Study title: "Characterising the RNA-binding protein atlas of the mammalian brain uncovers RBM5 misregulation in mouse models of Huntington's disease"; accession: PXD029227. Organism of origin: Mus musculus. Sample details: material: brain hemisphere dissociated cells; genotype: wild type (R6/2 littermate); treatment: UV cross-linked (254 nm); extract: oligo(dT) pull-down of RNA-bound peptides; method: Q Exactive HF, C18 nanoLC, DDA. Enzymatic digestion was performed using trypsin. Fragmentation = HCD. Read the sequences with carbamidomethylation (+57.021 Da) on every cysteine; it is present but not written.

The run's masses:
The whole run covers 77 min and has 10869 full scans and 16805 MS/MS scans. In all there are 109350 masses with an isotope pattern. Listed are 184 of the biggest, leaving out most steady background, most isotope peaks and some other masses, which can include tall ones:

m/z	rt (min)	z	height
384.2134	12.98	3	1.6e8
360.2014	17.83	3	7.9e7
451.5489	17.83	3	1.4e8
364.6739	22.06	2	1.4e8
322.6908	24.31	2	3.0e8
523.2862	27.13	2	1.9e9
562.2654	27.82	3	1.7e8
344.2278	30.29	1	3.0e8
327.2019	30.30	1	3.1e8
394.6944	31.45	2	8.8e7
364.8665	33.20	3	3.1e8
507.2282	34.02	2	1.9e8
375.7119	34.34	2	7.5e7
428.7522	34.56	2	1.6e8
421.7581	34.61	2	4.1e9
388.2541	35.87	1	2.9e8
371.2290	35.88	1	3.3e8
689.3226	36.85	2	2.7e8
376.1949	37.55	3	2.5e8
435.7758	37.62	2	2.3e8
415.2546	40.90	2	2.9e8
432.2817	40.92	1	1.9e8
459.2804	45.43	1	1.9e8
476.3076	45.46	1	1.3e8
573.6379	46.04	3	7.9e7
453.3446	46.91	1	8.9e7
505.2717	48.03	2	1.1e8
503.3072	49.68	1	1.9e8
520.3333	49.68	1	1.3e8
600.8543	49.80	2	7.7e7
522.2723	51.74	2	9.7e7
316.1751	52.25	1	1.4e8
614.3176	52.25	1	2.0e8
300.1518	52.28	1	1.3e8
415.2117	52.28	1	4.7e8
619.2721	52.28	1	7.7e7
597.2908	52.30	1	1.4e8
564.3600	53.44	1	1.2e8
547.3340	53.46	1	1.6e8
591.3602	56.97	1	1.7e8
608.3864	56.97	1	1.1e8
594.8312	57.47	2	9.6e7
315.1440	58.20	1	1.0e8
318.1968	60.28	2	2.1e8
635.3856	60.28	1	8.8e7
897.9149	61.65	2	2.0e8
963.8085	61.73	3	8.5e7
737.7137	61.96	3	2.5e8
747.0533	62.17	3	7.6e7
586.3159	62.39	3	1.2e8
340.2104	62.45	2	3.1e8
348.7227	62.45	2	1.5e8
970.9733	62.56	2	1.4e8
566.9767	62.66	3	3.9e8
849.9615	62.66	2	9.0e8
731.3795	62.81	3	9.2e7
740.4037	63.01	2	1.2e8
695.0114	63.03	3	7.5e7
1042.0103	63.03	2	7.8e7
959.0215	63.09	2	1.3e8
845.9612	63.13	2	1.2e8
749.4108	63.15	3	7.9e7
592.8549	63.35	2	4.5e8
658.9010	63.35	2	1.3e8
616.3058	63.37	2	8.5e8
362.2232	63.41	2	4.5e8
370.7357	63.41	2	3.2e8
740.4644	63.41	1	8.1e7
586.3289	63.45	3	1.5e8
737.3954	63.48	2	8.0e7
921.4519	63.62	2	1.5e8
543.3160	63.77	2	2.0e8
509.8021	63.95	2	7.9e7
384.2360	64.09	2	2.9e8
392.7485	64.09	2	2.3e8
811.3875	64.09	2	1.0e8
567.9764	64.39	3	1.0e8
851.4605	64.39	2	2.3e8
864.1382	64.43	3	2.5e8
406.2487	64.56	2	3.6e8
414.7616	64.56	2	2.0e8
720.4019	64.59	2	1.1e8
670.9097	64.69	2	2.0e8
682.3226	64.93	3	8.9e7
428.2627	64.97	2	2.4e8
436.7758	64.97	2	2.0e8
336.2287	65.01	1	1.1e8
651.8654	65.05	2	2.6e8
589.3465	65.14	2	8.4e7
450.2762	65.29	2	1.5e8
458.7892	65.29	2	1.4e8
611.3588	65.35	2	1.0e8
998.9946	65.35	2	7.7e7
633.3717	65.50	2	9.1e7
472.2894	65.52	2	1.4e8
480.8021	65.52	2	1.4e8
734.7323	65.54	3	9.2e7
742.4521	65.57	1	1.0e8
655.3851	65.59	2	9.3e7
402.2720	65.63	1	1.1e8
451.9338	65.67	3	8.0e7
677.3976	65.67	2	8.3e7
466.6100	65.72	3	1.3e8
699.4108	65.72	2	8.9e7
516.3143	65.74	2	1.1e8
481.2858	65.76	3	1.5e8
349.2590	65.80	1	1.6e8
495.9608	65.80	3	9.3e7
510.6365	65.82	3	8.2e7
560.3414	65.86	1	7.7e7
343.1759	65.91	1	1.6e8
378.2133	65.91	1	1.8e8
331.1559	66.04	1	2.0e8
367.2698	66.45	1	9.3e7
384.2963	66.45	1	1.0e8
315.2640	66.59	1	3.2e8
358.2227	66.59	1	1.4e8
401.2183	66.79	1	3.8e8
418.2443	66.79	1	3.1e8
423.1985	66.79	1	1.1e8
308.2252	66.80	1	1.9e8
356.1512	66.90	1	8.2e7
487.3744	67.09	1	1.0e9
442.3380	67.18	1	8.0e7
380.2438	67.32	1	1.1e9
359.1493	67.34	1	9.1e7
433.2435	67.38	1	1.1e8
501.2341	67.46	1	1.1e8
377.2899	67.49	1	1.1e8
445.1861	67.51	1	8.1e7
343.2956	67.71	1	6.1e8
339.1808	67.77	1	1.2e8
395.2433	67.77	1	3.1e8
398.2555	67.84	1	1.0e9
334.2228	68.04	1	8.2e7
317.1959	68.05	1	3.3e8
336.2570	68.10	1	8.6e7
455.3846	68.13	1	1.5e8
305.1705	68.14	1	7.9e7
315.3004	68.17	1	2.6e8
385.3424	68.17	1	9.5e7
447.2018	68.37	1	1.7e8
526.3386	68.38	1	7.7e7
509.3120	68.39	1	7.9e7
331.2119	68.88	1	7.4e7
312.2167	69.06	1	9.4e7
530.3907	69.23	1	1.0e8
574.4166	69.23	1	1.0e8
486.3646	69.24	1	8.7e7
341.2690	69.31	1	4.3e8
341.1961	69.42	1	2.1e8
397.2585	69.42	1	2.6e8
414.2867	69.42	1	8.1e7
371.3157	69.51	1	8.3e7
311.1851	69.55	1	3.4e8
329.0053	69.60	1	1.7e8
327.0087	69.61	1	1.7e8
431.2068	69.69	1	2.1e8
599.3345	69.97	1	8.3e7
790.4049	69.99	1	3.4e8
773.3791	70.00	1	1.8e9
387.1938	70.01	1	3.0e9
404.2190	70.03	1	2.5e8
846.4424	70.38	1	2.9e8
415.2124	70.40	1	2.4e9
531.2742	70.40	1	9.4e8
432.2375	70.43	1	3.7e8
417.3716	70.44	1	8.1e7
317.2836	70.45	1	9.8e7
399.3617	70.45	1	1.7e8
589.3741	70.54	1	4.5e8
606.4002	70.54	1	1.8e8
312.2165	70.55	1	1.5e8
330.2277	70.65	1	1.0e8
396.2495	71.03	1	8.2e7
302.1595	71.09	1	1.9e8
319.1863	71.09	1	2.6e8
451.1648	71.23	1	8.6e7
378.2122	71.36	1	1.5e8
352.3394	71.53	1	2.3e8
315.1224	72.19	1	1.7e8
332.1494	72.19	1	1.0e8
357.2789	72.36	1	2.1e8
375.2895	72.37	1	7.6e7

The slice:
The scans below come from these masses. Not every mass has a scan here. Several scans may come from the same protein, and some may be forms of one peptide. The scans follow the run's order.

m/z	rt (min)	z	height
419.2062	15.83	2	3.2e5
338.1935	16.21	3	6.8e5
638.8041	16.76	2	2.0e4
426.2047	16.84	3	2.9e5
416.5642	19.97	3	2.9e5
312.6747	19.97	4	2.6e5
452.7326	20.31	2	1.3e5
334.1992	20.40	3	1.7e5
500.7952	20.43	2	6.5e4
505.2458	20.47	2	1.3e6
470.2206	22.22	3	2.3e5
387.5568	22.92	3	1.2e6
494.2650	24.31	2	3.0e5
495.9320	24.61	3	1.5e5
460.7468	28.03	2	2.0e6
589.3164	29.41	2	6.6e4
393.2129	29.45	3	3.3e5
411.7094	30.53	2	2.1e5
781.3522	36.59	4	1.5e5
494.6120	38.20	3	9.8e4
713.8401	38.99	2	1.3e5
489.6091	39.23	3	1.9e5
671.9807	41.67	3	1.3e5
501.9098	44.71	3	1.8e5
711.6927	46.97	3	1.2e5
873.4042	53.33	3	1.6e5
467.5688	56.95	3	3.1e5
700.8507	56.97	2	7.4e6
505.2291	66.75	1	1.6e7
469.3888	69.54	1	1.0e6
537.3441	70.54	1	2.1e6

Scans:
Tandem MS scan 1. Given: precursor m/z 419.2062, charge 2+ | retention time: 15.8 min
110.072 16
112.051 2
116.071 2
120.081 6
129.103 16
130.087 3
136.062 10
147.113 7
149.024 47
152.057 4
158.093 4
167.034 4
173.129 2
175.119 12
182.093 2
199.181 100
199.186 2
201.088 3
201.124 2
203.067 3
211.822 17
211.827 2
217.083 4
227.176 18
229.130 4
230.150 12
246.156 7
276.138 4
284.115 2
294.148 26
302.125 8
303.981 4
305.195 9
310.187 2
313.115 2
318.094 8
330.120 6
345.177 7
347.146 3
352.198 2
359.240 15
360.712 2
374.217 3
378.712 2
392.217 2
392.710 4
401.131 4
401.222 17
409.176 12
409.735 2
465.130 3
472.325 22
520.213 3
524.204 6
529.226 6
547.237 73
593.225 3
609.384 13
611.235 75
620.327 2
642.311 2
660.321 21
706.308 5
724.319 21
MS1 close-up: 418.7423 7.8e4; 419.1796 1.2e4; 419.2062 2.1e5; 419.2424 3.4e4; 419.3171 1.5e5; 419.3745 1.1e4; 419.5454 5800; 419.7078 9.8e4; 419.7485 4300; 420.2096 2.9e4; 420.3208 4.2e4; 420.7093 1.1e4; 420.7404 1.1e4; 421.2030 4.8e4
Matched peaks: 147.113 = y1 +K, 294.148 = y2 +M[+15.9949], 409.176 = y3 +D, 524.204 = y4 +D, 611.235 = y5 +S, 724.319 = y6 +L, 227.176 = b2 +LL, 129.103 = y1-18, 130.087 = y1-17, 230.150 = y2-64, 276.138 = y2-18, 345.177 = y3-64, 547.237 = y5-64, 593.225 = y5-18, 660.321 = y6-64, 706.308 = y6-18, 199.181 = a2, 318.094 = int. SDD, 465.130 = int. SDDM[+15.9949]
Match: LLSDDM[+15.9949]K
Confidence: confident, 99%
Lower-ranked matches: none found

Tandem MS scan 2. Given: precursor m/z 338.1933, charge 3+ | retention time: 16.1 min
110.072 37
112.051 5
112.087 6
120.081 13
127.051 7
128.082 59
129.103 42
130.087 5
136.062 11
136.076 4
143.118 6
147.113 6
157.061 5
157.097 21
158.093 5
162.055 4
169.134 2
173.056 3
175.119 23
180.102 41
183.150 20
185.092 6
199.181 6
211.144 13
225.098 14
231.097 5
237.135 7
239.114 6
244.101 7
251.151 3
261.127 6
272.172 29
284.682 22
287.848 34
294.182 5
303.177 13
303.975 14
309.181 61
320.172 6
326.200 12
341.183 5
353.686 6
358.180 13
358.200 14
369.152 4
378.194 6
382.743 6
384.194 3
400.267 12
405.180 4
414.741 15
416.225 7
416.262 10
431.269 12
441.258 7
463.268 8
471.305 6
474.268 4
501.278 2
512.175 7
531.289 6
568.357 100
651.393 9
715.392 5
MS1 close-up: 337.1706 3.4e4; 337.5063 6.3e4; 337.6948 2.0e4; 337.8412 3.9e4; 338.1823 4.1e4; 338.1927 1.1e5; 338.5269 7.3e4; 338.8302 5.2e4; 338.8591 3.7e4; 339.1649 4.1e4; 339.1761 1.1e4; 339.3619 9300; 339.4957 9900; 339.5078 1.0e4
Matched peaks: 175.119 = y1 +R, 272.172 = y2 +P, 400.267 = y3 +K, 471.305 = y4 +A, 568.357 = y5 +P, 284.682 = y5^2, 715.392 = y6 +M[+15.9949], 358.200 = y6^2, 414.741 = y7^2 +L, 463.268 = y8^2 +P, 309.181 = y8^3, 185.092 = b2 +SP, 158.093 = y1-17, 651.393 = y6-64, 326.200 = y6-64^2, 382.743 = y7-64^2, 431.269 = y8-64^2, 157.097 = a2, 358.180 = int. PLM[+15.9949], 112.087 = imm(R-17)
Match: SPLM[+15.9949]PAKPR
Confidence: confident, 99%
Lower-ranked matches: none found

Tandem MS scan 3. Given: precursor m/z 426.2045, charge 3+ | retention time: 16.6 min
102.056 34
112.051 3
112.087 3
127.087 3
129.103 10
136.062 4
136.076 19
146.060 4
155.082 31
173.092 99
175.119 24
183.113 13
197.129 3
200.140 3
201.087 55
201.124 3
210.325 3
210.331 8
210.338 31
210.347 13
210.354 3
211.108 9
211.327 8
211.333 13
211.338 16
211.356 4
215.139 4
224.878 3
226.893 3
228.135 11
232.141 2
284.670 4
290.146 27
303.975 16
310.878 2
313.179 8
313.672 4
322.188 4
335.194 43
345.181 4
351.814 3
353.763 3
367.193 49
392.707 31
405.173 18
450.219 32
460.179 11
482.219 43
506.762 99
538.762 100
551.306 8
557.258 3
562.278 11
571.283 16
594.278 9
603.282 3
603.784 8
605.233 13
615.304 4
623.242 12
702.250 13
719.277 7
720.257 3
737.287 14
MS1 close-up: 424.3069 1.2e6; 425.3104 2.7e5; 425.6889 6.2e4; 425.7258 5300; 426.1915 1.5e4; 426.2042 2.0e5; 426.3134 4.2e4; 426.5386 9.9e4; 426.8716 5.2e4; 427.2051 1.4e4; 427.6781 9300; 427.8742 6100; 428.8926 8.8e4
Matched peaks: 175.119 = y1 +R, 232.141 = y2 +G, 367.193 = y6^2, 482.219 = y8^2 +DD, 538.762 = y9^2 +L, 603.282 = y10^2 +E, 201.087 = b2 +AE, 615.304 = y5-17, 335.194 = y6-64^2, 450.219 = y8-64^2, 506.762 = y9-64^2, 571.283 = y10-64^2, 594.278 = y10-18^2, 173.092 = a2, 102.056 = imm(E), 112.087 = imm(R-17)
Match: AELDDTPM[+15.9949]RGR
Confidence: confident, 99%
Lower-ranked matches: none found

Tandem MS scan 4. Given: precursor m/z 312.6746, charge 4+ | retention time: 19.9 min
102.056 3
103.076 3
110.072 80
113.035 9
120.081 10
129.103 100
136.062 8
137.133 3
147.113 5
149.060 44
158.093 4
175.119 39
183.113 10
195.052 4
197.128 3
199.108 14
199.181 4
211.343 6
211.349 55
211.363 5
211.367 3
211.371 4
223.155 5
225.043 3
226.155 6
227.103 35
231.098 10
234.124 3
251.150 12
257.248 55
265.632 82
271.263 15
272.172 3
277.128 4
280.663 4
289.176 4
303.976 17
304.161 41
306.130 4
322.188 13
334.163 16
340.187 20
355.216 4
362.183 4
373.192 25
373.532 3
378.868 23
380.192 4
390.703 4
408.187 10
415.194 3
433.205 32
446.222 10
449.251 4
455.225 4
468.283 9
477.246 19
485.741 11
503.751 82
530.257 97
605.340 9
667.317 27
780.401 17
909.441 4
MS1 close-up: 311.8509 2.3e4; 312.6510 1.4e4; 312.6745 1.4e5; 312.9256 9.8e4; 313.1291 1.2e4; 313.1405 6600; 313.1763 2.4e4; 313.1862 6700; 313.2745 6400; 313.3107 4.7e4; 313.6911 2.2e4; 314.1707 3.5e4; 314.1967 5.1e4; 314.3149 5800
Matched peaks: 175.119 = y1 +R, 304.161 = y2 +E, 433.205 = y3 +E, 530.257 = y4 +P, 265.632 = y4^2, 667.317 = y5 +H, 334.163 = y5^2, 780.401 = y6 +I, 390.703 = y6^2, 909.441 = y7 +E, 455.225 = y7^2, 503.751 = y8^2 +P, 378.868 = y9^3 +K, 468.283 = b4, 158.093 = y1-17, 415.194 = y3-18, 446.222 = y7-18^2, 199.108 = int. PE-28, 223.155 = int. IH-28, 226.155 = int. KP, 227.103 = int. PE, 251.150 = int. IH, 340.187 = int. PEI, 362.183 = int. EIH-18, 380.192 = int. EIH, 477.246 = int. PEIH, 102.056 = imm(E), 110.072 = imm(H)
Match: IKPEIHPEER
Confidence: confident, 99%
Lower-ranked matches: none found

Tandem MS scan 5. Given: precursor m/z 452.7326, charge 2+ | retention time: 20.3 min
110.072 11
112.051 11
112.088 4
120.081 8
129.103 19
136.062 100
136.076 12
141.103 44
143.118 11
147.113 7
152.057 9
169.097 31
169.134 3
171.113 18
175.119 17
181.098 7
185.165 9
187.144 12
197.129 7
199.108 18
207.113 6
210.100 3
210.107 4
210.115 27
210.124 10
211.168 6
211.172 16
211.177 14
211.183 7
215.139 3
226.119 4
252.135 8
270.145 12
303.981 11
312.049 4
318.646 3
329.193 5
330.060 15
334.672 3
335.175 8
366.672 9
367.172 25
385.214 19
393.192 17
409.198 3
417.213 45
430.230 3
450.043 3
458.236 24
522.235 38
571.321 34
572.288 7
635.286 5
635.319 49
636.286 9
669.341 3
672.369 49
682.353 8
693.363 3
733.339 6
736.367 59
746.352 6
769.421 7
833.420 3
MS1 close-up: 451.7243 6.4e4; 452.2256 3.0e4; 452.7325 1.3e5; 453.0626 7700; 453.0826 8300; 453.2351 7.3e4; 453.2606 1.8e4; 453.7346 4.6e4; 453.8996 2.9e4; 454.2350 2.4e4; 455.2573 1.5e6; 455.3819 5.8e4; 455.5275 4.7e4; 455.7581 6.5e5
Matched peaks: 175.119 = y1 +R, 393.192 = y3 +AM[+15.9949], 522.235 = y4 +E, 635.319 = y5 +L, 736.367 = y6 +T, 833.420 = y7 +P, 417.213 = y7^2, 169.097 = b2 +AP, 270.145 = b3 +T, 329.193 = y3-64, 458.236 = y4-64, 571.321 = y5-64, 672.369 = y6-64, 769.421 = y7-64, 385.214 = y7-64^2, 252.135 = b3-18, 141.103 = a2, 112.088 = imm(R-17)
Match: APTLEAM[+15.9949]R
Confidence: confident, 99%
Lower-ranked matches: none found

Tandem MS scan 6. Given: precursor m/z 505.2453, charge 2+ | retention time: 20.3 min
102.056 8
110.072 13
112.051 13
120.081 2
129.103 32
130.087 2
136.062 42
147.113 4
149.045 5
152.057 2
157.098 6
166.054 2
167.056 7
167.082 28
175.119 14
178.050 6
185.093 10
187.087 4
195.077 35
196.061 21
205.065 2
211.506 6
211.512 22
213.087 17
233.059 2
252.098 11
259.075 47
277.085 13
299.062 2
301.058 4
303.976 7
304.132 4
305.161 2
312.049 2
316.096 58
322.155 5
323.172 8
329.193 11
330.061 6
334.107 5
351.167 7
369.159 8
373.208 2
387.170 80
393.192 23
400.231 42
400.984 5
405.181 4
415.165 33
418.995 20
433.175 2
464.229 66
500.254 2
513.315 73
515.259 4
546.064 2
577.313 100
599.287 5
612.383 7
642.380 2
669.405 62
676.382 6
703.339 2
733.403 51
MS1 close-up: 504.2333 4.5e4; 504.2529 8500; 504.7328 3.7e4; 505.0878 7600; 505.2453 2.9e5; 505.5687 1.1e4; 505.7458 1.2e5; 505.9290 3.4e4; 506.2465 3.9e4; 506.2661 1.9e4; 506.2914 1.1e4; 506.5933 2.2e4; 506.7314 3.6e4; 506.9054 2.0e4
Matched peaks: 175.119 = y1 +R, 322.155 = y2 +M[+15.9949], 393.192 = y3 +A, 464.229 = y4 +A, 577.313 = y5 +I, 676.382 = y6 +V, 733.403 = y7 +G, 277.085 = b2 +EM[+15.9949], 334.107 = b3 +G, 433.175 = b4 +V, 329.193 = y3-64, 400.231 = y4-64, 513.315 = y5-64, 612.383 = y6-64, 669.405 = y7-64, 213.087 = b2-64, 259.075 = b2-18, 316.096 = b3-18, 415.165 = b4-18, 599.287 = b6-18, 102.056 = a1, 405.181 = a4, 304.132 = int. M[+15.9949]GV
Match: EM[+15.9949]GVIAAM[+15.9949]R
Confidence: confident, 99%
Lower-ranked matches: none found

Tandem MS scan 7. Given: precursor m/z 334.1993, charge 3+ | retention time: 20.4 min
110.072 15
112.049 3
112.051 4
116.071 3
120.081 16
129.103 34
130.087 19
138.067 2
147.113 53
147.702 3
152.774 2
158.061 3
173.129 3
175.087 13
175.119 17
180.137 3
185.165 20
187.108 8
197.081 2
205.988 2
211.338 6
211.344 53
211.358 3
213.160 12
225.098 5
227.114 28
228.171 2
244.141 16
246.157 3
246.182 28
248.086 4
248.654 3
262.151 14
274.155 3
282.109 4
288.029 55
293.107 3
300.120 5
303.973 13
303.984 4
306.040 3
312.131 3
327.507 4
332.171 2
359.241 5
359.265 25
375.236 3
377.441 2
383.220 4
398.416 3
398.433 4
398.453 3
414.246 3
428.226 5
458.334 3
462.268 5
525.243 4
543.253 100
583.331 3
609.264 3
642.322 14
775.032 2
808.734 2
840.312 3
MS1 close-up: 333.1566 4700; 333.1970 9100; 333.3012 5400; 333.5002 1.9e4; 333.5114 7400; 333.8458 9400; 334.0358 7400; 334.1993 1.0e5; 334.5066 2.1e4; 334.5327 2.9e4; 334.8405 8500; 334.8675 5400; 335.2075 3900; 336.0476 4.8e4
Matched peaks: 147.113 = y1 +K, 246.182 = y2 +V, 359.265 = y3 +I, 180.137 = y3^2, 458.334 = y4 +V, 244.141 = b2 +SR, 428.226 = b4 +PS, 543.253 = b5 +D, 642.322 = b6 +V, 129.103 = y1-18, 130.087 = y1-17, 228.171 = y2-18, 227.114 = b2-17, 525.243 = b5-18, 185.165 = int. VI-28, 213.160 = int. VI, 282.109 = int. PSD-18, 300.120 = int. PSD
Match: SRPSDVIVK
Confidence: confident, 99%
Lower-ranked matches: none found

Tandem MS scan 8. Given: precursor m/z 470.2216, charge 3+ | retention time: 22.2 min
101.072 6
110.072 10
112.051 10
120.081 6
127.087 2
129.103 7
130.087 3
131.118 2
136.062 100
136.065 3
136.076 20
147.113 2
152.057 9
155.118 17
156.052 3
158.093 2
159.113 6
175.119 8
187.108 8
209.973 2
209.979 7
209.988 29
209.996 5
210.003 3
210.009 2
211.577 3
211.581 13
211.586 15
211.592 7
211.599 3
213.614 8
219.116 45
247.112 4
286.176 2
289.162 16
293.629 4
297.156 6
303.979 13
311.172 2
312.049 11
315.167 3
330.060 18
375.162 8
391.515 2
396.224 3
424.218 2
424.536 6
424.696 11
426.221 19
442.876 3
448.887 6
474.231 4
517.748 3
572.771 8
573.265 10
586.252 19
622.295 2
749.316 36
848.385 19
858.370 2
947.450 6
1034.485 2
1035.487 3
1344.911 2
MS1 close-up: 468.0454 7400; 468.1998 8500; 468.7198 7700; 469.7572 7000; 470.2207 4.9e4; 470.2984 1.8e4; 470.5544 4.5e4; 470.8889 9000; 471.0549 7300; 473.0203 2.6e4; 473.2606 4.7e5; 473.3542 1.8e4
Matched peaks: 175.119 = y1 +R, 289.162 = y3 +GG, 426.221 = y4 +H, 213.614 = y4^2, 586.252 = y5 +C, 293.629 = y5^2, 749.316 = y6 +Y, 375.162 = y6^2, 848.385 = y7 +V, 424.696 = y7^2, 947.450 = y8 +V, 474.231 = y8^2, 1034.485 = y9 +S, 517.748 = y9^2, 247.112 = b2 +M[+15.9949]V, 158.093 = y1-17, 572.771 = y10-18^2, 573.265 = y10-17^2, 311.172 = b3-64, 219.116 = a2, 448.887 = parent-64^3, 159.113 = int. SV-28, 187.108 = int. SV, 286.176 = int. SVV, 297.156 = int. VQS-18, 315.167 = int. VQS, 101.072 = imm(Q), 110.072 = imm(H), 136.076 = imm(Y), 1035.487 = y9 13C
Match: M[+15.9949]VQSVVYCHGGR
Confidence: confident, 99%
Lower-ranked matches: none found

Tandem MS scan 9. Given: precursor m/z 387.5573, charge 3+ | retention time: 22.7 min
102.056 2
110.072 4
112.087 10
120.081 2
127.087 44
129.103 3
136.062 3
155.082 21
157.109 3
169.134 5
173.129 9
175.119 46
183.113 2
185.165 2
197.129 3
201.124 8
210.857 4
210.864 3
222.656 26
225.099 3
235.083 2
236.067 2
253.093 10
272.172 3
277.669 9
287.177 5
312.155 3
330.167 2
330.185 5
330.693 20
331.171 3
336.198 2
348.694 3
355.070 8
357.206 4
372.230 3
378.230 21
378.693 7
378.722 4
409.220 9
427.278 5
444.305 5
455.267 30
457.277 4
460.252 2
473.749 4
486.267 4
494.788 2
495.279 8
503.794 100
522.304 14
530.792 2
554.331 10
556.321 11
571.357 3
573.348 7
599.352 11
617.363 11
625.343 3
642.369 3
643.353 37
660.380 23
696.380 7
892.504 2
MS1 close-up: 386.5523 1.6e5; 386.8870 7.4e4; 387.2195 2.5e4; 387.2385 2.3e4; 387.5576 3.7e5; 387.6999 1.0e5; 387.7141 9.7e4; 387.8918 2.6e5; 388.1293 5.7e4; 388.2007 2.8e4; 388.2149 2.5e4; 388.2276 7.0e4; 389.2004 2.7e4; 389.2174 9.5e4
Matched peaks: 175.119 = y1 +R, 460.252 = y4 +PTS, 357.206 = y6^2 +PR, 455.267 = y8^2 +PV, 503.794 = y9^2 +P, 336.198 = y9^3, 155.082 = b2 +GP, 157.109 = y1-18, 696.380 = y6-17, 348.694 = y6-17^2, 892.504 = y8-17, 494.788 = y9-18^2, 495.279 = y9-17^2, 127.087 = a2, 169.134 = int. PV-28, 197.129 = int. PV, 112.087 = imm(R-17)
Match: GPPPVPRPTSR
Confidence: confident, 99%
Lower-ranked matches: none found

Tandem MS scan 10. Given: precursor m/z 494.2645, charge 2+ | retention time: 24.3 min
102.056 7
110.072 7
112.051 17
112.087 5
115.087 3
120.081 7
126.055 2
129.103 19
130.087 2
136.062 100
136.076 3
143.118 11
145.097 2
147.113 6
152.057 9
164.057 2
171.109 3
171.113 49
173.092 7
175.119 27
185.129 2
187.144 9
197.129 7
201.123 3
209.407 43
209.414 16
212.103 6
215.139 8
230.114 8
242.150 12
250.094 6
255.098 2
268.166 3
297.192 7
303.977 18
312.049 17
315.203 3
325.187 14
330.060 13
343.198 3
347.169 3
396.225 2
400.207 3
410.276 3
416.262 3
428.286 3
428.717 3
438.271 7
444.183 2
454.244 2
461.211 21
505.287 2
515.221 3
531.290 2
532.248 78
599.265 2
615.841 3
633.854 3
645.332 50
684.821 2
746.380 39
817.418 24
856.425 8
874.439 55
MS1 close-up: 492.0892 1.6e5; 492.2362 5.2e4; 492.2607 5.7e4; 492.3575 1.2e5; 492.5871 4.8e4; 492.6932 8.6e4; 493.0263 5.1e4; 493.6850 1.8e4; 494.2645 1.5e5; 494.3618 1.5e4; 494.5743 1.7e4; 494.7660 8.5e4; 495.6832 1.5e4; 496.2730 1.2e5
Matched peaks: 175.119 = y1 +R, 347.169 = y3 +GD, 461.211 = y4 +N, 532.248 = y5 +A, 645.332 = y6 +L, 746.380 = y7 +T, 817.418 = y8 +A, 874.439 = y9 +G, 171.113 = b2 +LG, 242.150 = b3 +A, 343.198 = b4 +T, 444.183 = y4-17, 515.221 = y5-17, 400.207 = y8-18^2, 856.425 = y9-18, 428.717 = y9-18^2, 325.187 = b4-18, 438.271 = b5-18, 143.118 = a2, 315.203 = a4, 145.097 = int. AT-28, 173.092 = int. AT, 185.129 = int. LA, 187.144 = int. TL-28, 197.129 = int. TL-18, 212.103 = int. GAT-18, 215.139 = int. TL, 230.114 = int. GAT, 112.087 = imm(R-17)
Match: LGATLANGDR
Confidence: confident, 99%
Lower-ranked matches: none found

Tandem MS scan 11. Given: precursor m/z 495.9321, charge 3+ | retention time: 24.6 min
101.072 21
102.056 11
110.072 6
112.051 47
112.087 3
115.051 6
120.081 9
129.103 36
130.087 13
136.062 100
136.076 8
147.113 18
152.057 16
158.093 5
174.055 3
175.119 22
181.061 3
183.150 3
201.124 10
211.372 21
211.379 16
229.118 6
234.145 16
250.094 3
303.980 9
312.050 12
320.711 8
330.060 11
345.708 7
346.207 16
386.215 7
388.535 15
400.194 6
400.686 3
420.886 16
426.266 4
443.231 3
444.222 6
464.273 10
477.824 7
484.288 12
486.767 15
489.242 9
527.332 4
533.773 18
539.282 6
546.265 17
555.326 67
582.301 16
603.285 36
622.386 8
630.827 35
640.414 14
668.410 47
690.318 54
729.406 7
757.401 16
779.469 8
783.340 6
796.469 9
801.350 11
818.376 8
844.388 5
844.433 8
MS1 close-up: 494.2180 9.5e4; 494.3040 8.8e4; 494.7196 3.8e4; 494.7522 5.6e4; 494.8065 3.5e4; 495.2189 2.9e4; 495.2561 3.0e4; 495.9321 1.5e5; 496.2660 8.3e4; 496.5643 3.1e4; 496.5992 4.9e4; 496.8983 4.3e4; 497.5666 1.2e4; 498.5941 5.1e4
Matched peaks: 175.119 = y1 +R, 489.242 = y4 +GQE, 546.265 = y5 +G, 603.285 = y6 +G, 690.318 = y7 +S, 818.376 = y8 +Q, 484.288 = b4, 555.326 = b5 +A, 668.410 = b6 +L, 796.469 = b7 +Q, 158.093 = y1-17, 801.350 = y8-17, 400.686 = y8-18^2, 527.332 = a5, 640.414 = a6, 101.072 = imm(Q), 102.056 = imm(E), 112.087 = imm(R-17)
Match: VRVEALQSGGGQER
Confidence: confident, 99%
Lower-ranked matches: none found

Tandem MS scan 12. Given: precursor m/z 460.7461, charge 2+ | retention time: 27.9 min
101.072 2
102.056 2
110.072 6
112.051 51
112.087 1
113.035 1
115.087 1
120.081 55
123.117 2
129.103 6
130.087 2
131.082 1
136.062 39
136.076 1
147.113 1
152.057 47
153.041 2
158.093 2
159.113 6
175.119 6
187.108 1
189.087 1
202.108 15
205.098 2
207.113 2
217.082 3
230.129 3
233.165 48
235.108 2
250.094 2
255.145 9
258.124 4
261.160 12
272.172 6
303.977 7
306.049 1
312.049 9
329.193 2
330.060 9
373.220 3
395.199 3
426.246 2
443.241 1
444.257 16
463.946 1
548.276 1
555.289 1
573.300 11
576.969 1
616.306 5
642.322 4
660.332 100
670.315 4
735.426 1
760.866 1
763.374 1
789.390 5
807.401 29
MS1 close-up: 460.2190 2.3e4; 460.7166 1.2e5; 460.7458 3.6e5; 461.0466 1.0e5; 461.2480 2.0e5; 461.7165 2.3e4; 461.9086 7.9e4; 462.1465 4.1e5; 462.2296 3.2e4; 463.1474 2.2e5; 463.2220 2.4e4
Matched peaks: 175.119 = y1 +R, 272.172 = y2 +P, 373.220 = y3 +T, 444.257 = y4 +A, 573.300 = y5 +E, 660.332 = y6 +S, 807.401 = y7 +F, 261.160 = b2 +IF, 548.276 = b5 +SEA, 158.093 = y1-17, 255.145 = y2-17, 426.246 = y4-18, 555.289 = y5-18, 642.322 = y6-18, 789.390 = y7-18, 395.199 = y7-18^2, 233.165 = a2, 189.087 = int. SE-28, 207.113 = int. FS-28, 217.082 = int. SE, 235.108 = int. FS, 102.056 = imm(E), 112.087 = imm(R-17), 120.081 = imm(F)
Match: IFSEATPR
Confidence: confident, 99%
Lower-ranked matches: none found

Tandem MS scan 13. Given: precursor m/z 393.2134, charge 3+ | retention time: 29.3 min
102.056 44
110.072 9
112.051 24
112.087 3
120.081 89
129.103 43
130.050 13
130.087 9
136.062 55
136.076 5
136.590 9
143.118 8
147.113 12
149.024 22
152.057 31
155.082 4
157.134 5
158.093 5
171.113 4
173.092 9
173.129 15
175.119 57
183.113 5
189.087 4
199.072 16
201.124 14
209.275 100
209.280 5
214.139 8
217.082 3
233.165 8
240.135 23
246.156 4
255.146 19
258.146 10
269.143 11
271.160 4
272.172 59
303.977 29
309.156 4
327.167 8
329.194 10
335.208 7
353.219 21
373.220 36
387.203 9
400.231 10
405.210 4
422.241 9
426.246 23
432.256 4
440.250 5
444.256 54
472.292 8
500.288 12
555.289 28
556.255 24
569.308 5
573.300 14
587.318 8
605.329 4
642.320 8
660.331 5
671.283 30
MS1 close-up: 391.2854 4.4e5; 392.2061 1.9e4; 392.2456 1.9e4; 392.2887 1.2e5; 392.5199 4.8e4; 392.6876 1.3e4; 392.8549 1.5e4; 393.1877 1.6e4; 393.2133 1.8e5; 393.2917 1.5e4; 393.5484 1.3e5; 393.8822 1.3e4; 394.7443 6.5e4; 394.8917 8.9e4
Relative to scan 12, the neutral mass is about 257.14 Da heavier. The peaks in common include scan 12's y1, y2, y3, y4, y5 and y6.
Matched peaks: 175.119 = y1 +R, 272.172 = y2 +P, 136.590 = y2^2, 373.220 = y3 +T, 444.256 = y4 +A, 573.300 = y5 +E, 660.331 = y6 +S, 258.146 = b2 +EK, 605.329 = b5 +IFS, 158.093 = y1-17, 255.146 = y2-17, 426.246 = y4-18, 555.289 = y5-18, 642.320 = y6-18, 240.135 = b2-18, 353.219 = b3-18, 500.288 = b4-18, 587.318 = b5-18, 102.056 = a1, 155.082 = int. AT-18, 173.092 = int. AT, 189.087 = int. SE-28, 199.072 = int. SE-18, 217.082 = int. SE, 112.087 = imm(R-17), 120.081 = imm(F)
Match: EKIFSEATPR
Confidence: confident, 99%
Lower-ranked matches: none found

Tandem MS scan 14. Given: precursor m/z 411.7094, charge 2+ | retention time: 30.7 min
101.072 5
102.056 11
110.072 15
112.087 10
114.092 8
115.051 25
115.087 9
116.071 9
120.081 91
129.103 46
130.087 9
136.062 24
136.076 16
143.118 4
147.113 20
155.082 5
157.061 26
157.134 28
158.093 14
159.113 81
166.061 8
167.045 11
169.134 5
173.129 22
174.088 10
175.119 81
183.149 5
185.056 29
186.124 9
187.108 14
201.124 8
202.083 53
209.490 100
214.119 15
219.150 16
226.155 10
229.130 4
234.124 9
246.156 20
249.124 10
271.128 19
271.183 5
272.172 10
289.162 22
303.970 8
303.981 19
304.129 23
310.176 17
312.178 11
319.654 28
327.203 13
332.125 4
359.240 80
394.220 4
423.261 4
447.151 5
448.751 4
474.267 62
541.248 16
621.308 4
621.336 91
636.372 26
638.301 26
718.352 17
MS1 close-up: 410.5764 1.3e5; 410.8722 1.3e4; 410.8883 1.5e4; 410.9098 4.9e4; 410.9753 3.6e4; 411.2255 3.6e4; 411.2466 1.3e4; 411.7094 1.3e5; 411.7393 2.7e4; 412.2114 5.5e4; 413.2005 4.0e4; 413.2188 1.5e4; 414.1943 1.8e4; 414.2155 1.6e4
Matched peaks: 175.119 = y1 +R, 246.156 = y2 +A, 359.240 = y3 +L, 474.267 = y4 +D, 621.336 = y5 +F, 202.083 = b2 +SN, 158.093 = y1-17, 229.130 = y2-17, 718.352 = y6-17, 185.056 = b2-17, 332.125 = b3-17, 447.151 = b4-17, 174.088 = a2, 112.087 = imm(R-17), 120.081 = imm(F)
Match: SNFDLAR
Confidence: confident, 99%
Lower-ranked matches: none found

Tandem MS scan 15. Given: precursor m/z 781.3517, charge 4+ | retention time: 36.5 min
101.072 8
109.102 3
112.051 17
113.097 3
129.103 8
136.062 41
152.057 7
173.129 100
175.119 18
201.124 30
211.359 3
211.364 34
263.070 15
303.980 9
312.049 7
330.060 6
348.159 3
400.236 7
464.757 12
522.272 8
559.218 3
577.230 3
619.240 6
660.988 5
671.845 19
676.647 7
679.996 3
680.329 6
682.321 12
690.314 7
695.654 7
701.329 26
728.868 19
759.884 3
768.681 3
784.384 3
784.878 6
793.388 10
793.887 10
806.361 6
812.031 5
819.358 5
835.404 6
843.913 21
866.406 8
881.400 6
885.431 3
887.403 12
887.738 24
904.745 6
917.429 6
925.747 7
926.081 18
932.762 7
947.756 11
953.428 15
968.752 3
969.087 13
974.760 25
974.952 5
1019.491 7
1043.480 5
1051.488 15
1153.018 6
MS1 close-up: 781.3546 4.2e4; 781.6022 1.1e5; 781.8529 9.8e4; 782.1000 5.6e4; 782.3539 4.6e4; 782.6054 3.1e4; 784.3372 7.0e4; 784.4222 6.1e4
Matched peaks: 175.119 = y1 +R, 400.236 = y6^2, 464.757 = y7^2 +E, 522.272 = y8^2 +D, 671.845 = y11^2 +GLE, 728.868 = y12^2 +N, 793.388 = y13^2 +E, 843.913 = y14^2 +T, 917.429 = y15^2 +M[+15.9949], 682.321 = y17^3 +PN, 1051.488 = y18^2 +G, 701.329 = y18^3, 768.681 = y20^3 +SD, 887.403 = y24^3, 925.747 = y25^3 +D, 974.760 = y26^3 +M[+15.9949], 201.124 = b2 +TV, 348.159 = b3 +M[+15.9949], 577.230 = b6 +DGG, 690.314 = b7 +L, 819.358 = b8 +E, 784.384 = y13-18^2, 784.878 = y13-17^2, 835.404 = y14-17^2, 885.431 = y15-64^2, 1019.491 = y18-64^2, 559.218 = b6-18, 173.129 = a2, 263.070 = int. M[+15.9949]D, 101.072 = imm(Q), 793.887 = y13^2 13C, 887.738 = y24^3 13C, 926.081 = y25^3 13C
Match: TVM[+15.9949]DGGLESDGPNM[+15.9949]TENGLEDESRPQRR
Confidence: confident, 99%
Lower-ranked matches: none found

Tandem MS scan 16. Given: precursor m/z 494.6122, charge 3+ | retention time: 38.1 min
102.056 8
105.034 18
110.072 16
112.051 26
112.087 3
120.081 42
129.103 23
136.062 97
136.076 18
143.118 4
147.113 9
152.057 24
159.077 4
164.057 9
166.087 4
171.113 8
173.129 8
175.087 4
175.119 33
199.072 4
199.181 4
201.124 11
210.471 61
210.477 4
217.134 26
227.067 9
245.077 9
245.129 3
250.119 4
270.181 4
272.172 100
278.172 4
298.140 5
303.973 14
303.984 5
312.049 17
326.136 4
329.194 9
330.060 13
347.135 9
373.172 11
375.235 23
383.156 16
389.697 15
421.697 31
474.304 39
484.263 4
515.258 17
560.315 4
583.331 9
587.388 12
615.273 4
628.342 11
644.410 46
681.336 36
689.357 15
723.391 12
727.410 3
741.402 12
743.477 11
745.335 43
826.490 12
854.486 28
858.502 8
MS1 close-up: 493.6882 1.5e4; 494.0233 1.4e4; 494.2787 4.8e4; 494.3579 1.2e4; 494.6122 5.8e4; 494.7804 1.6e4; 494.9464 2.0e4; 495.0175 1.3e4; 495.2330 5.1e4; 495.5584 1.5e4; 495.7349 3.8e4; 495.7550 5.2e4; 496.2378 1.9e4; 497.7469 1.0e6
Matched peaks: 175.119 = y1 +R, 272.172 = y2 +P, 515.258 = y5 +GAD, 628.342 = y6 +I, 484.263 = b4, 583.331 = b5 +V, 741.402 = b7 +AS, 854.486 = b8 +L, 723.391 = b7-18, 826.490 = a8, 112.087 = imm(R-17)
Match: ARQQVASLIGADPR
Confidence: probable, 90%
Lower-ranked matches: none found

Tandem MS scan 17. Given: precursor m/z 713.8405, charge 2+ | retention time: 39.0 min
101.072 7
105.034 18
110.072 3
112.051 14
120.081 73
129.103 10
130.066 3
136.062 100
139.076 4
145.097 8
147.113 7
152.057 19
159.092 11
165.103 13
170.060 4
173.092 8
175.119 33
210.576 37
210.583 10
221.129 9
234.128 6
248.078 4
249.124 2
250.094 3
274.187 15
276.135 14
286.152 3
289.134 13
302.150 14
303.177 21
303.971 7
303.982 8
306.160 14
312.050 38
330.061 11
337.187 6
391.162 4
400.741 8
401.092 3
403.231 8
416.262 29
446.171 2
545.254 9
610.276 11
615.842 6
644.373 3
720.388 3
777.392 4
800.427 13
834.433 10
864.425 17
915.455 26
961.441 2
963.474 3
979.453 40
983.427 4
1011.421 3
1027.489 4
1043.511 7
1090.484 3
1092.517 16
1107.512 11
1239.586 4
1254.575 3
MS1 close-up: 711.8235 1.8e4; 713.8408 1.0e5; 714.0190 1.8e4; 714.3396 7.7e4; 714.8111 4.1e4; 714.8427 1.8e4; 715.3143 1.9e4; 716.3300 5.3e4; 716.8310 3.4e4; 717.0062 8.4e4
Matched peaks: 175.119 = y1 +R, 274.187 = y2 +V, 403.231 = y3 +E, 777.392 = y6 +NM[+15.9949]L, 864.425 = y7 +S, 979.453 = y8 +D, 1107.512 = y9 +Q, 1254.575 = y10 +F, 173.092 = b2 +AT, 800.427 = y7-64, 915.455 = y8-64, 961.441 = y8-18, 1043.511 = y9-64, 1090.484 = y9-17, 545.254 = y9-18^2, 302.150 = b3-18, 145.097 = a2, 391.162 = int. FQD, 101.072 = imm(Q), 120.081 = imm(F)
Match: ATFQDSNM[+15.9949]LEVR
Confidence: confident, 99%
Lower-ranked matches: none found

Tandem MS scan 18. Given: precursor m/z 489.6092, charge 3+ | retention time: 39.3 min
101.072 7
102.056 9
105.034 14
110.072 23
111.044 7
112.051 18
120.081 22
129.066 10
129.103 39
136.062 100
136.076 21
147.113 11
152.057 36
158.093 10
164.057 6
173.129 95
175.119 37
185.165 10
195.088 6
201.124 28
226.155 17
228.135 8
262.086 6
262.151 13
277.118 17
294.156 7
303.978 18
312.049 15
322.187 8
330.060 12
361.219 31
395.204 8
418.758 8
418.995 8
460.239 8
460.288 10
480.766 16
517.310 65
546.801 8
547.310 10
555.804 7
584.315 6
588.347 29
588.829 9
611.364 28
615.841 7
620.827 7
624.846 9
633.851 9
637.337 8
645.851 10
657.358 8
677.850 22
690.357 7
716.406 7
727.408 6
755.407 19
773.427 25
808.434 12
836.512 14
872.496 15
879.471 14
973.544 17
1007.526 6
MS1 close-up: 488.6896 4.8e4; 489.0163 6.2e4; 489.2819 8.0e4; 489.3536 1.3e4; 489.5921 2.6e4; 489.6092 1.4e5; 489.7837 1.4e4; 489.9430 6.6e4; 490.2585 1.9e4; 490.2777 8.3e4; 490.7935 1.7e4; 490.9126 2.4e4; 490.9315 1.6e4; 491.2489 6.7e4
Matched peaks: 175.119 = y1 +R, 262.151 = y2 +S, 361.219 = y3 +V, 460.288 = y4 +V, 517.310 = y5 +G, 588.347 = y6 +A, 716.406 = y8 +GA, 773.427 = y9 +G, 872.496 = y10 +V, 973.544 = y11 +T, 555.804 = y12^2 +H, 584.315 = y13^2 +G, 633.851 = y14^2 +V, 201.124 = b2 +SL, 808.434 = b9, 879.471 = b10 +A, 1007.526 = b12 +AG, 158.093 = y1-17, 546.801 = y12-18^2, 624.846 = y14-18^2, 173.129 = a2, 101.072 = int. GA-28, 129.066 = int. GA, 195.088 = int. GH, 228.135 = int. AGV, 294.156 = int. VGH, 395.204 = int. VGHT, 110.072 = imm(H)
Match: SLVGHTVGGAAGVVSR
Confidence: confident, 99%
Lower-ranked matches: none found

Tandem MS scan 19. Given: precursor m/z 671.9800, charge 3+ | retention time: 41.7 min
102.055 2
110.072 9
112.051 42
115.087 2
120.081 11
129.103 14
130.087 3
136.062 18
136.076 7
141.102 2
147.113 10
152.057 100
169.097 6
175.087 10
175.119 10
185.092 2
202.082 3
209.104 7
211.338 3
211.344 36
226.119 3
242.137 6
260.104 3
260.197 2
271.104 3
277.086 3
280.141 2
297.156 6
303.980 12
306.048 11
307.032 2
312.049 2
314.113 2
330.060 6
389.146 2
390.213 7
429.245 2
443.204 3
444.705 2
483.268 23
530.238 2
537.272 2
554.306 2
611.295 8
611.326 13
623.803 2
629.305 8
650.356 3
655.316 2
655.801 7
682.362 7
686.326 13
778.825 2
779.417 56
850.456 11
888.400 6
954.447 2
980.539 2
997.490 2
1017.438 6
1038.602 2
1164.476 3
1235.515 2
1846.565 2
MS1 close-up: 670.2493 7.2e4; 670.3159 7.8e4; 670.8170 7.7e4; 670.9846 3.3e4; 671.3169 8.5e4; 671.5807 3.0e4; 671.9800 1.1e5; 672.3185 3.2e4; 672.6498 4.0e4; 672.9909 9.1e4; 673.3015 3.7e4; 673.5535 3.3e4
Matched peaks: 175.119 = y1 +R, 483.268 = y5, 242.137 = y5^2, 554.306 = y6 +A, 611.326 = y7 +G, 682.362 = y8 +A, 779.417 = y9 +P, 390.213 = y9^2, 850.456 = y10 +A, 997.490 = y11 +M[+15.9949], 209.104 = b2 +HA, 280.141 = b3 +A, 443.204 = b4 +Y, 530.238 = b5 +S, 629.305 = b6 +V, 686.326 = b7 +G, 888.400 = b8 +W[+15.9949], 444.705 = b8^2, 1017.438 = b9 +E, 1164.476 = b10 +M[+15.9949], 1235.515 = b11 +A, 655.801 = y13-18^2, 611.295 = b6-18, 226.119 = int. PAG, 297.156 = int. APAG, 389.146 = int. GW[+15.9949]E, 102.055 = imm(E), 110.072 = imm(H), 136.076 = imm(Y)
Match: HAAYSVGW[+15.9949]EM[+15.9949]APAGAPGPGR
Confidence: probable, 90%
Lower-ranked matches: none found

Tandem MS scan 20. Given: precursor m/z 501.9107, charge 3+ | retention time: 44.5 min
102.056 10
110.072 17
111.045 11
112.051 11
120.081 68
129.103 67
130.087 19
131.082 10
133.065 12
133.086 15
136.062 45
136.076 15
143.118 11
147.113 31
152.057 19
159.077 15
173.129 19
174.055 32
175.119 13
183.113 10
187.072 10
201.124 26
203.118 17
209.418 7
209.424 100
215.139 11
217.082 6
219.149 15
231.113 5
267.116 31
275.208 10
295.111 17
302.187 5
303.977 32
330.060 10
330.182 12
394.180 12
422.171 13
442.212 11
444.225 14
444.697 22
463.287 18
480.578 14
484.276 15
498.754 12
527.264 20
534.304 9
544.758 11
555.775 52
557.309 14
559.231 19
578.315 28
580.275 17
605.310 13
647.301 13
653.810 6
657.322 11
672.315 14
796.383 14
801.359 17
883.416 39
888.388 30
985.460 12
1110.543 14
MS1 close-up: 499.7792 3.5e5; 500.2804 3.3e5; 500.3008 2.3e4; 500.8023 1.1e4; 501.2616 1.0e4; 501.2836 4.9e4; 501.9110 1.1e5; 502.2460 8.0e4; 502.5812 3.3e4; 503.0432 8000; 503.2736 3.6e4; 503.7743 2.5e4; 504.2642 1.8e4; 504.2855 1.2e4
Matched peaks: 147.113 = y1 +K, 275.208 = y2 +K, 463.287 = y4 +TS, 578.315 = y5 +D, 796.383 = y6 +W[+31.9898], 883.416 = y7 +S, 442.212 = y7^2, 498.754 = y8^2 +L, 527.264 = y9^2 +G, 1110.543 = y10 +G, 555.775 = y10^2, 605.310 = y11^2 +V, 295.111 = b2 +M[+15.9949]F, 394.180 = b3 +V, 129.103 = y1-18, 130.087 = y1-17, 231.113 = b2-64, 330.182 = b3-64, 444.225 = b5-64, 557.309 = b6-64, 267.116 = a2, 480.578 = parent-64^3, 120.081 = imm(F)
Match: M[+15.9949]FVGGLSW[+31.9898]DTSKK
Confidence: probable, 90%
Lower-ranked matches: none found

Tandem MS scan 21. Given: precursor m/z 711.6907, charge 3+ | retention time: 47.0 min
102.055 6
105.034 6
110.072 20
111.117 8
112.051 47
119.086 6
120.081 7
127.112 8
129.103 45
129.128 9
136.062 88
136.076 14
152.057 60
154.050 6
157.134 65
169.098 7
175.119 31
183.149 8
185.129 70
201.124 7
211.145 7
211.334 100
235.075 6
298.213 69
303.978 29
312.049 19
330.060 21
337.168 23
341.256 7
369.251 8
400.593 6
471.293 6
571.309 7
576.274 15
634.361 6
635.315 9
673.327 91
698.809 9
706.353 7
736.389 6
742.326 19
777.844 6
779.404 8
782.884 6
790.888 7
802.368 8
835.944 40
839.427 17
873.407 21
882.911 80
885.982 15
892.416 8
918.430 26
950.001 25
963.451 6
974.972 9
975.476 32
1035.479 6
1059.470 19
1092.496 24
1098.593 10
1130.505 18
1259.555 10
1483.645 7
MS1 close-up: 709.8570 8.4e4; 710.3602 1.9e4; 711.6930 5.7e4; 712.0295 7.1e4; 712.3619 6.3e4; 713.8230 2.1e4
Matched peaks: 175.119 = y1 +R, 576.274 = y5, 673.327 = y6 +P, 337.168 = y6^2, 802.368 = y7 +E, 873.407 = y8 +A, 1059.470 = y10 +GE, 1130.505 = y11 +A, 1259.555 = y12 +E, 698.809 = y13^2 +H, 1483.645 = y14 +S, 742.326 = y14^2, 777.844 = y15^2 +A, 882.911 = y17^2 +PL, 918.430 = y18^2 +A, 974.972 = y19^2 +L, 185.129 = b2 +AL, 298.213 = b3 +L, 369.251 = b4 +A, 779.404 = b16^2, 157.134 = a2, 341.256 = a4, 169.098 = int. AP, 183.149 = int. PL-28, 211.145 = int. PL, 635.315 = int. PLASHE, 102.055 = imm(E), 110.072 = imm(H)
Match: ALLAPLASHEAGEAEPGSQER
Confidence: confident, 99%
Lower-ranked matches: none found

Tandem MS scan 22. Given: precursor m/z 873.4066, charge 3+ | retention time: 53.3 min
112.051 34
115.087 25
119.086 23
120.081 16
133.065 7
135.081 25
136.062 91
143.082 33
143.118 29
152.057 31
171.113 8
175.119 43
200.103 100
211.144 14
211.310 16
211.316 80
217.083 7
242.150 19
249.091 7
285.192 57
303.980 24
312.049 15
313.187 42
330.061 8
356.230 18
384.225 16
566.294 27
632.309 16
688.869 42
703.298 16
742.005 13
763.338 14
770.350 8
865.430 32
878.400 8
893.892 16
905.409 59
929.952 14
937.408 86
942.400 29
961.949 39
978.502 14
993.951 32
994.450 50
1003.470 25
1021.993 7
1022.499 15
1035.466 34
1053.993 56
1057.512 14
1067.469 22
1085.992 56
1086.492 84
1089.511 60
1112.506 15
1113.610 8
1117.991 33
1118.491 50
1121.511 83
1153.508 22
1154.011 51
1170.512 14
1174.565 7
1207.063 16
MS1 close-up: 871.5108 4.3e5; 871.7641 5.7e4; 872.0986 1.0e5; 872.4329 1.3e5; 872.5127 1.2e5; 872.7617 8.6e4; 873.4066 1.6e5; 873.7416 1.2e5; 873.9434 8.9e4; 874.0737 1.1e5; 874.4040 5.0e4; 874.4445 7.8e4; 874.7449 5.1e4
Matched peaks: 175.119 = y1 +R, 566.294 = y4 +EYV, 942.400 = y7 +NM[+15.9949]D, 1170.512 = y9 +ID, 1067.469 = y17^2, 1117.991 = y18^2 +T, 1153.508 = y19^2 +A, 143.082 = b2 +AA, 200.103 = b3 +G, 313.187 = b4 +L, 384.225 = b5 +A, 878.400 = y7-64, 1035.466 = y17-64^2, 1085.992 = y18-64^2, 1121.511 = y19-64^2, 115.087 = a2, 285.192 = a4, 356.230 = a5, 242.150 = int. AGL, 1086.492 = y18-64^2 13C, 1118.491 = y18^2 13C, 1154.011 = y19^2 13C
Match: AAGLATM[+31.9898]ISTMRPDIDNM[+15.9949]DEYVR
Confidence: unlikely, 20%
Lower-ranked matches: AAGLATMISTM[+31.9898]RPDIDNM[+15.9949]DEYVR (unlikely, 15%)
Too few site-determining ions to place the modification firmly.

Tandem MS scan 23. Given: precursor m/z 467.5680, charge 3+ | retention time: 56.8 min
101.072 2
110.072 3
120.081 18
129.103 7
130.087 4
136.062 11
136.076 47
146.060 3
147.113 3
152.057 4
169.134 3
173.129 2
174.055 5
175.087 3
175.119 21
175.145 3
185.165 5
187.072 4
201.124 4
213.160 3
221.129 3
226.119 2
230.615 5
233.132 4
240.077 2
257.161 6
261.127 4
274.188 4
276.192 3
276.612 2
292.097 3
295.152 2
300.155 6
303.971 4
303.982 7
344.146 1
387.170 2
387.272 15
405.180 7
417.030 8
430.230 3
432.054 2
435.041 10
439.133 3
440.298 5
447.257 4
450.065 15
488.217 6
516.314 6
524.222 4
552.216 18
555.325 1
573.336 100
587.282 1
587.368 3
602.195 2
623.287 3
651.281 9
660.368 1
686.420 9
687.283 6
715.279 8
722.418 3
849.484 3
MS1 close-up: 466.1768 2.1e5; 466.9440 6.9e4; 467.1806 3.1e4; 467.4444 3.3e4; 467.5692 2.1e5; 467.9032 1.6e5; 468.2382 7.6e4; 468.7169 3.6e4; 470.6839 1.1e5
Matched peaks: 175.119 = y1 +R, 274.188 = y2 +V, 387.272 = y3 +I, 516.314 = y4 +E, 573.336 = y5 +G, 686.420 = y6 +L, 849.484 = y7 +Y, 261.127 = b2 +M[+15.9949]I, 405.180 = b4 +SG, 552.216 = b5 +M[+15.9949], 715.279 = b6 +Y, 257.161 = y2-17, 555.325 = y5-18, 387.170 = b4-18, 488.217 = b5-64, 651.281 = b6-64, 233.132 = a2, 524.222 = a5, 687.283 = a6, 173.129 = int. IS-28, 185.165 = int. IV-28, 187.072 = int. GE, 201.124 = int. IS, 213.160 = int. IV, 292.097 = int. SGM[+15.9949], 300.155 = int. LGE, 136.076 = imm(Y)
Match: M[+15.9949]ISGM[+15.9949]YLGEIVR
Confidence: confident, 99%
Lower-ranked matches: none found

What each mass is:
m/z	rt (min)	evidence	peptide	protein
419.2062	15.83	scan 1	LLSDDM[+15.9949]K	Acsl6
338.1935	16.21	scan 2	SPLM[+15.9949]PAKPR	Mobp
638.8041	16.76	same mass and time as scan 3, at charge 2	AELDDTPM[+15.9949]RGR	Sfpq
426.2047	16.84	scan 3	AELDDTPM[+15.9949]RGR	Sfpq
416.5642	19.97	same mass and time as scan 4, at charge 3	IKPEIHPEER	Csde1
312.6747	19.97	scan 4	IKPEIHPEER	Csde1
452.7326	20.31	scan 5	APTLEAM[+15.9949]R	Mapk3
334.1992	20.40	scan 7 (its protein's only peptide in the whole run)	SRPSDVIVK	Astn1 (rests on one peptide)
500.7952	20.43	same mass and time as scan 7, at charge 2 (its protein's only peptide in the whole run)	SRPSDVIVK	Astn1 (rests on one peptide)
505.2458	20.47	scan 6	EM[+15.9949]GVIAAM[+15.9949]R	Csde1
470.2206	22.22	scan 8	M[+15.9949]VQSVVYCHGGR	a variant or close relative of Acsl6
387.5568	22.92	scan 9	GPPPVPRPTSR	Fxr2
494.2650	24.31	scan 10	LGATLANGDR	Pex5l
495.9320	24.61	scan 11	VRVEALQSGGGQER	Nfs1
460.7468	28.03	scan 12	IFSEATPR	Sirt2
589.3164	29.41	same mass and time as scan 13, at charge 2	EKIFSEATPR	Sirt2
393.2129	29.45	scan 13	EKIFSEATPR	Sirt2
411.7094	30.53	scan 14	SNFDLAR	Nf1
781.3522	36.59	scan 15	TVM[+15.9949]DGGLESDGPNM[+15.9949]TENGLEDESRPQRR	Fxr2
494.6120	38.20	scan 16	ARQQVASLIGADPR	Nfs1
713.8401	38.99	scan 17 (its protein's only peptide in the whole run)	ATFQDSNM[+15.9949]LEVR	Dhodh (rests on one peptide)
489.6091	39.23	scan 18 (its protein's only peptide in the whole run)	SLVGHTVGGAAGVVSR	Vps13c (rests on one peptide)
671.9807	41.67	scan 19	HAAYSVGW[+15.9949]EM[+15.9949]APAGAPGPGR	Igsf8
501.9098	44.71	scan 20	M[+15.9949]FVGGLSW[+31.9898]DTSKK	Hnrnpab
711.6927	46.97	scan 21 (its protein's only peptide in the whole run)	ALLAPLASHEAGEAEPGSQER	Klc2 (rests on one peptide)
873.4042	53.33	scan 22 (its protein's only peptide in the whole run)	AAGLATM[+31.9898]ISTMRPDIDNM[+15.9949]DEYVR (only a guess)	Sf3b1, if the peptide is right (rests on one peptide)
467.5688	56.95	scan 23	M[+15.9949]ISGM[+15.9949]YLGEIVR	Hk1 (or a close relative)
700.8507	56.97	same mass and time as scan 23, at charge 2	M[+15.9949]ISGM[+15.9949]YLGEIVR	Hk1 (or a close relative)
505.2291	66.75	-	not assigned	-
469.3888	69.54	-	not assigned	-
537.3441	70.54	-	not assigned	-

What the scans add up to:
- Scans 1 and 8: 2 peptides of Long-chain-fatty-acid--CoA ligase 6 (Acsl6, Q91WC3) or of its close relatives.
- Scans 4 and 6: 2 peptides of Cold shock domain-containing protein E1 (Csde1, Q91W50). These scans cover residues 90-99 and 349-357 of its 798 residues.
- Scans 9 and 15: 2 peptides of FMR1 autosomal homolog 2 (Fxr2, A0A991EKZ2). These scans cover residues 568-578 and 635-662 of its 749 residues.
- Scans 11 and 16: 2 peptides of Cysteine desulfurase (Nfs1, Q9Z1J3). These scans cover residues 108-121 and 278-291 of its 459 residues.
- Scans 12 and 13: 2 peptides of NAD-dependent protein deacetylase sirtuin-2 (Sirt2, Q8VDQ8). These scans cover residues 211-220 of its 389 residues.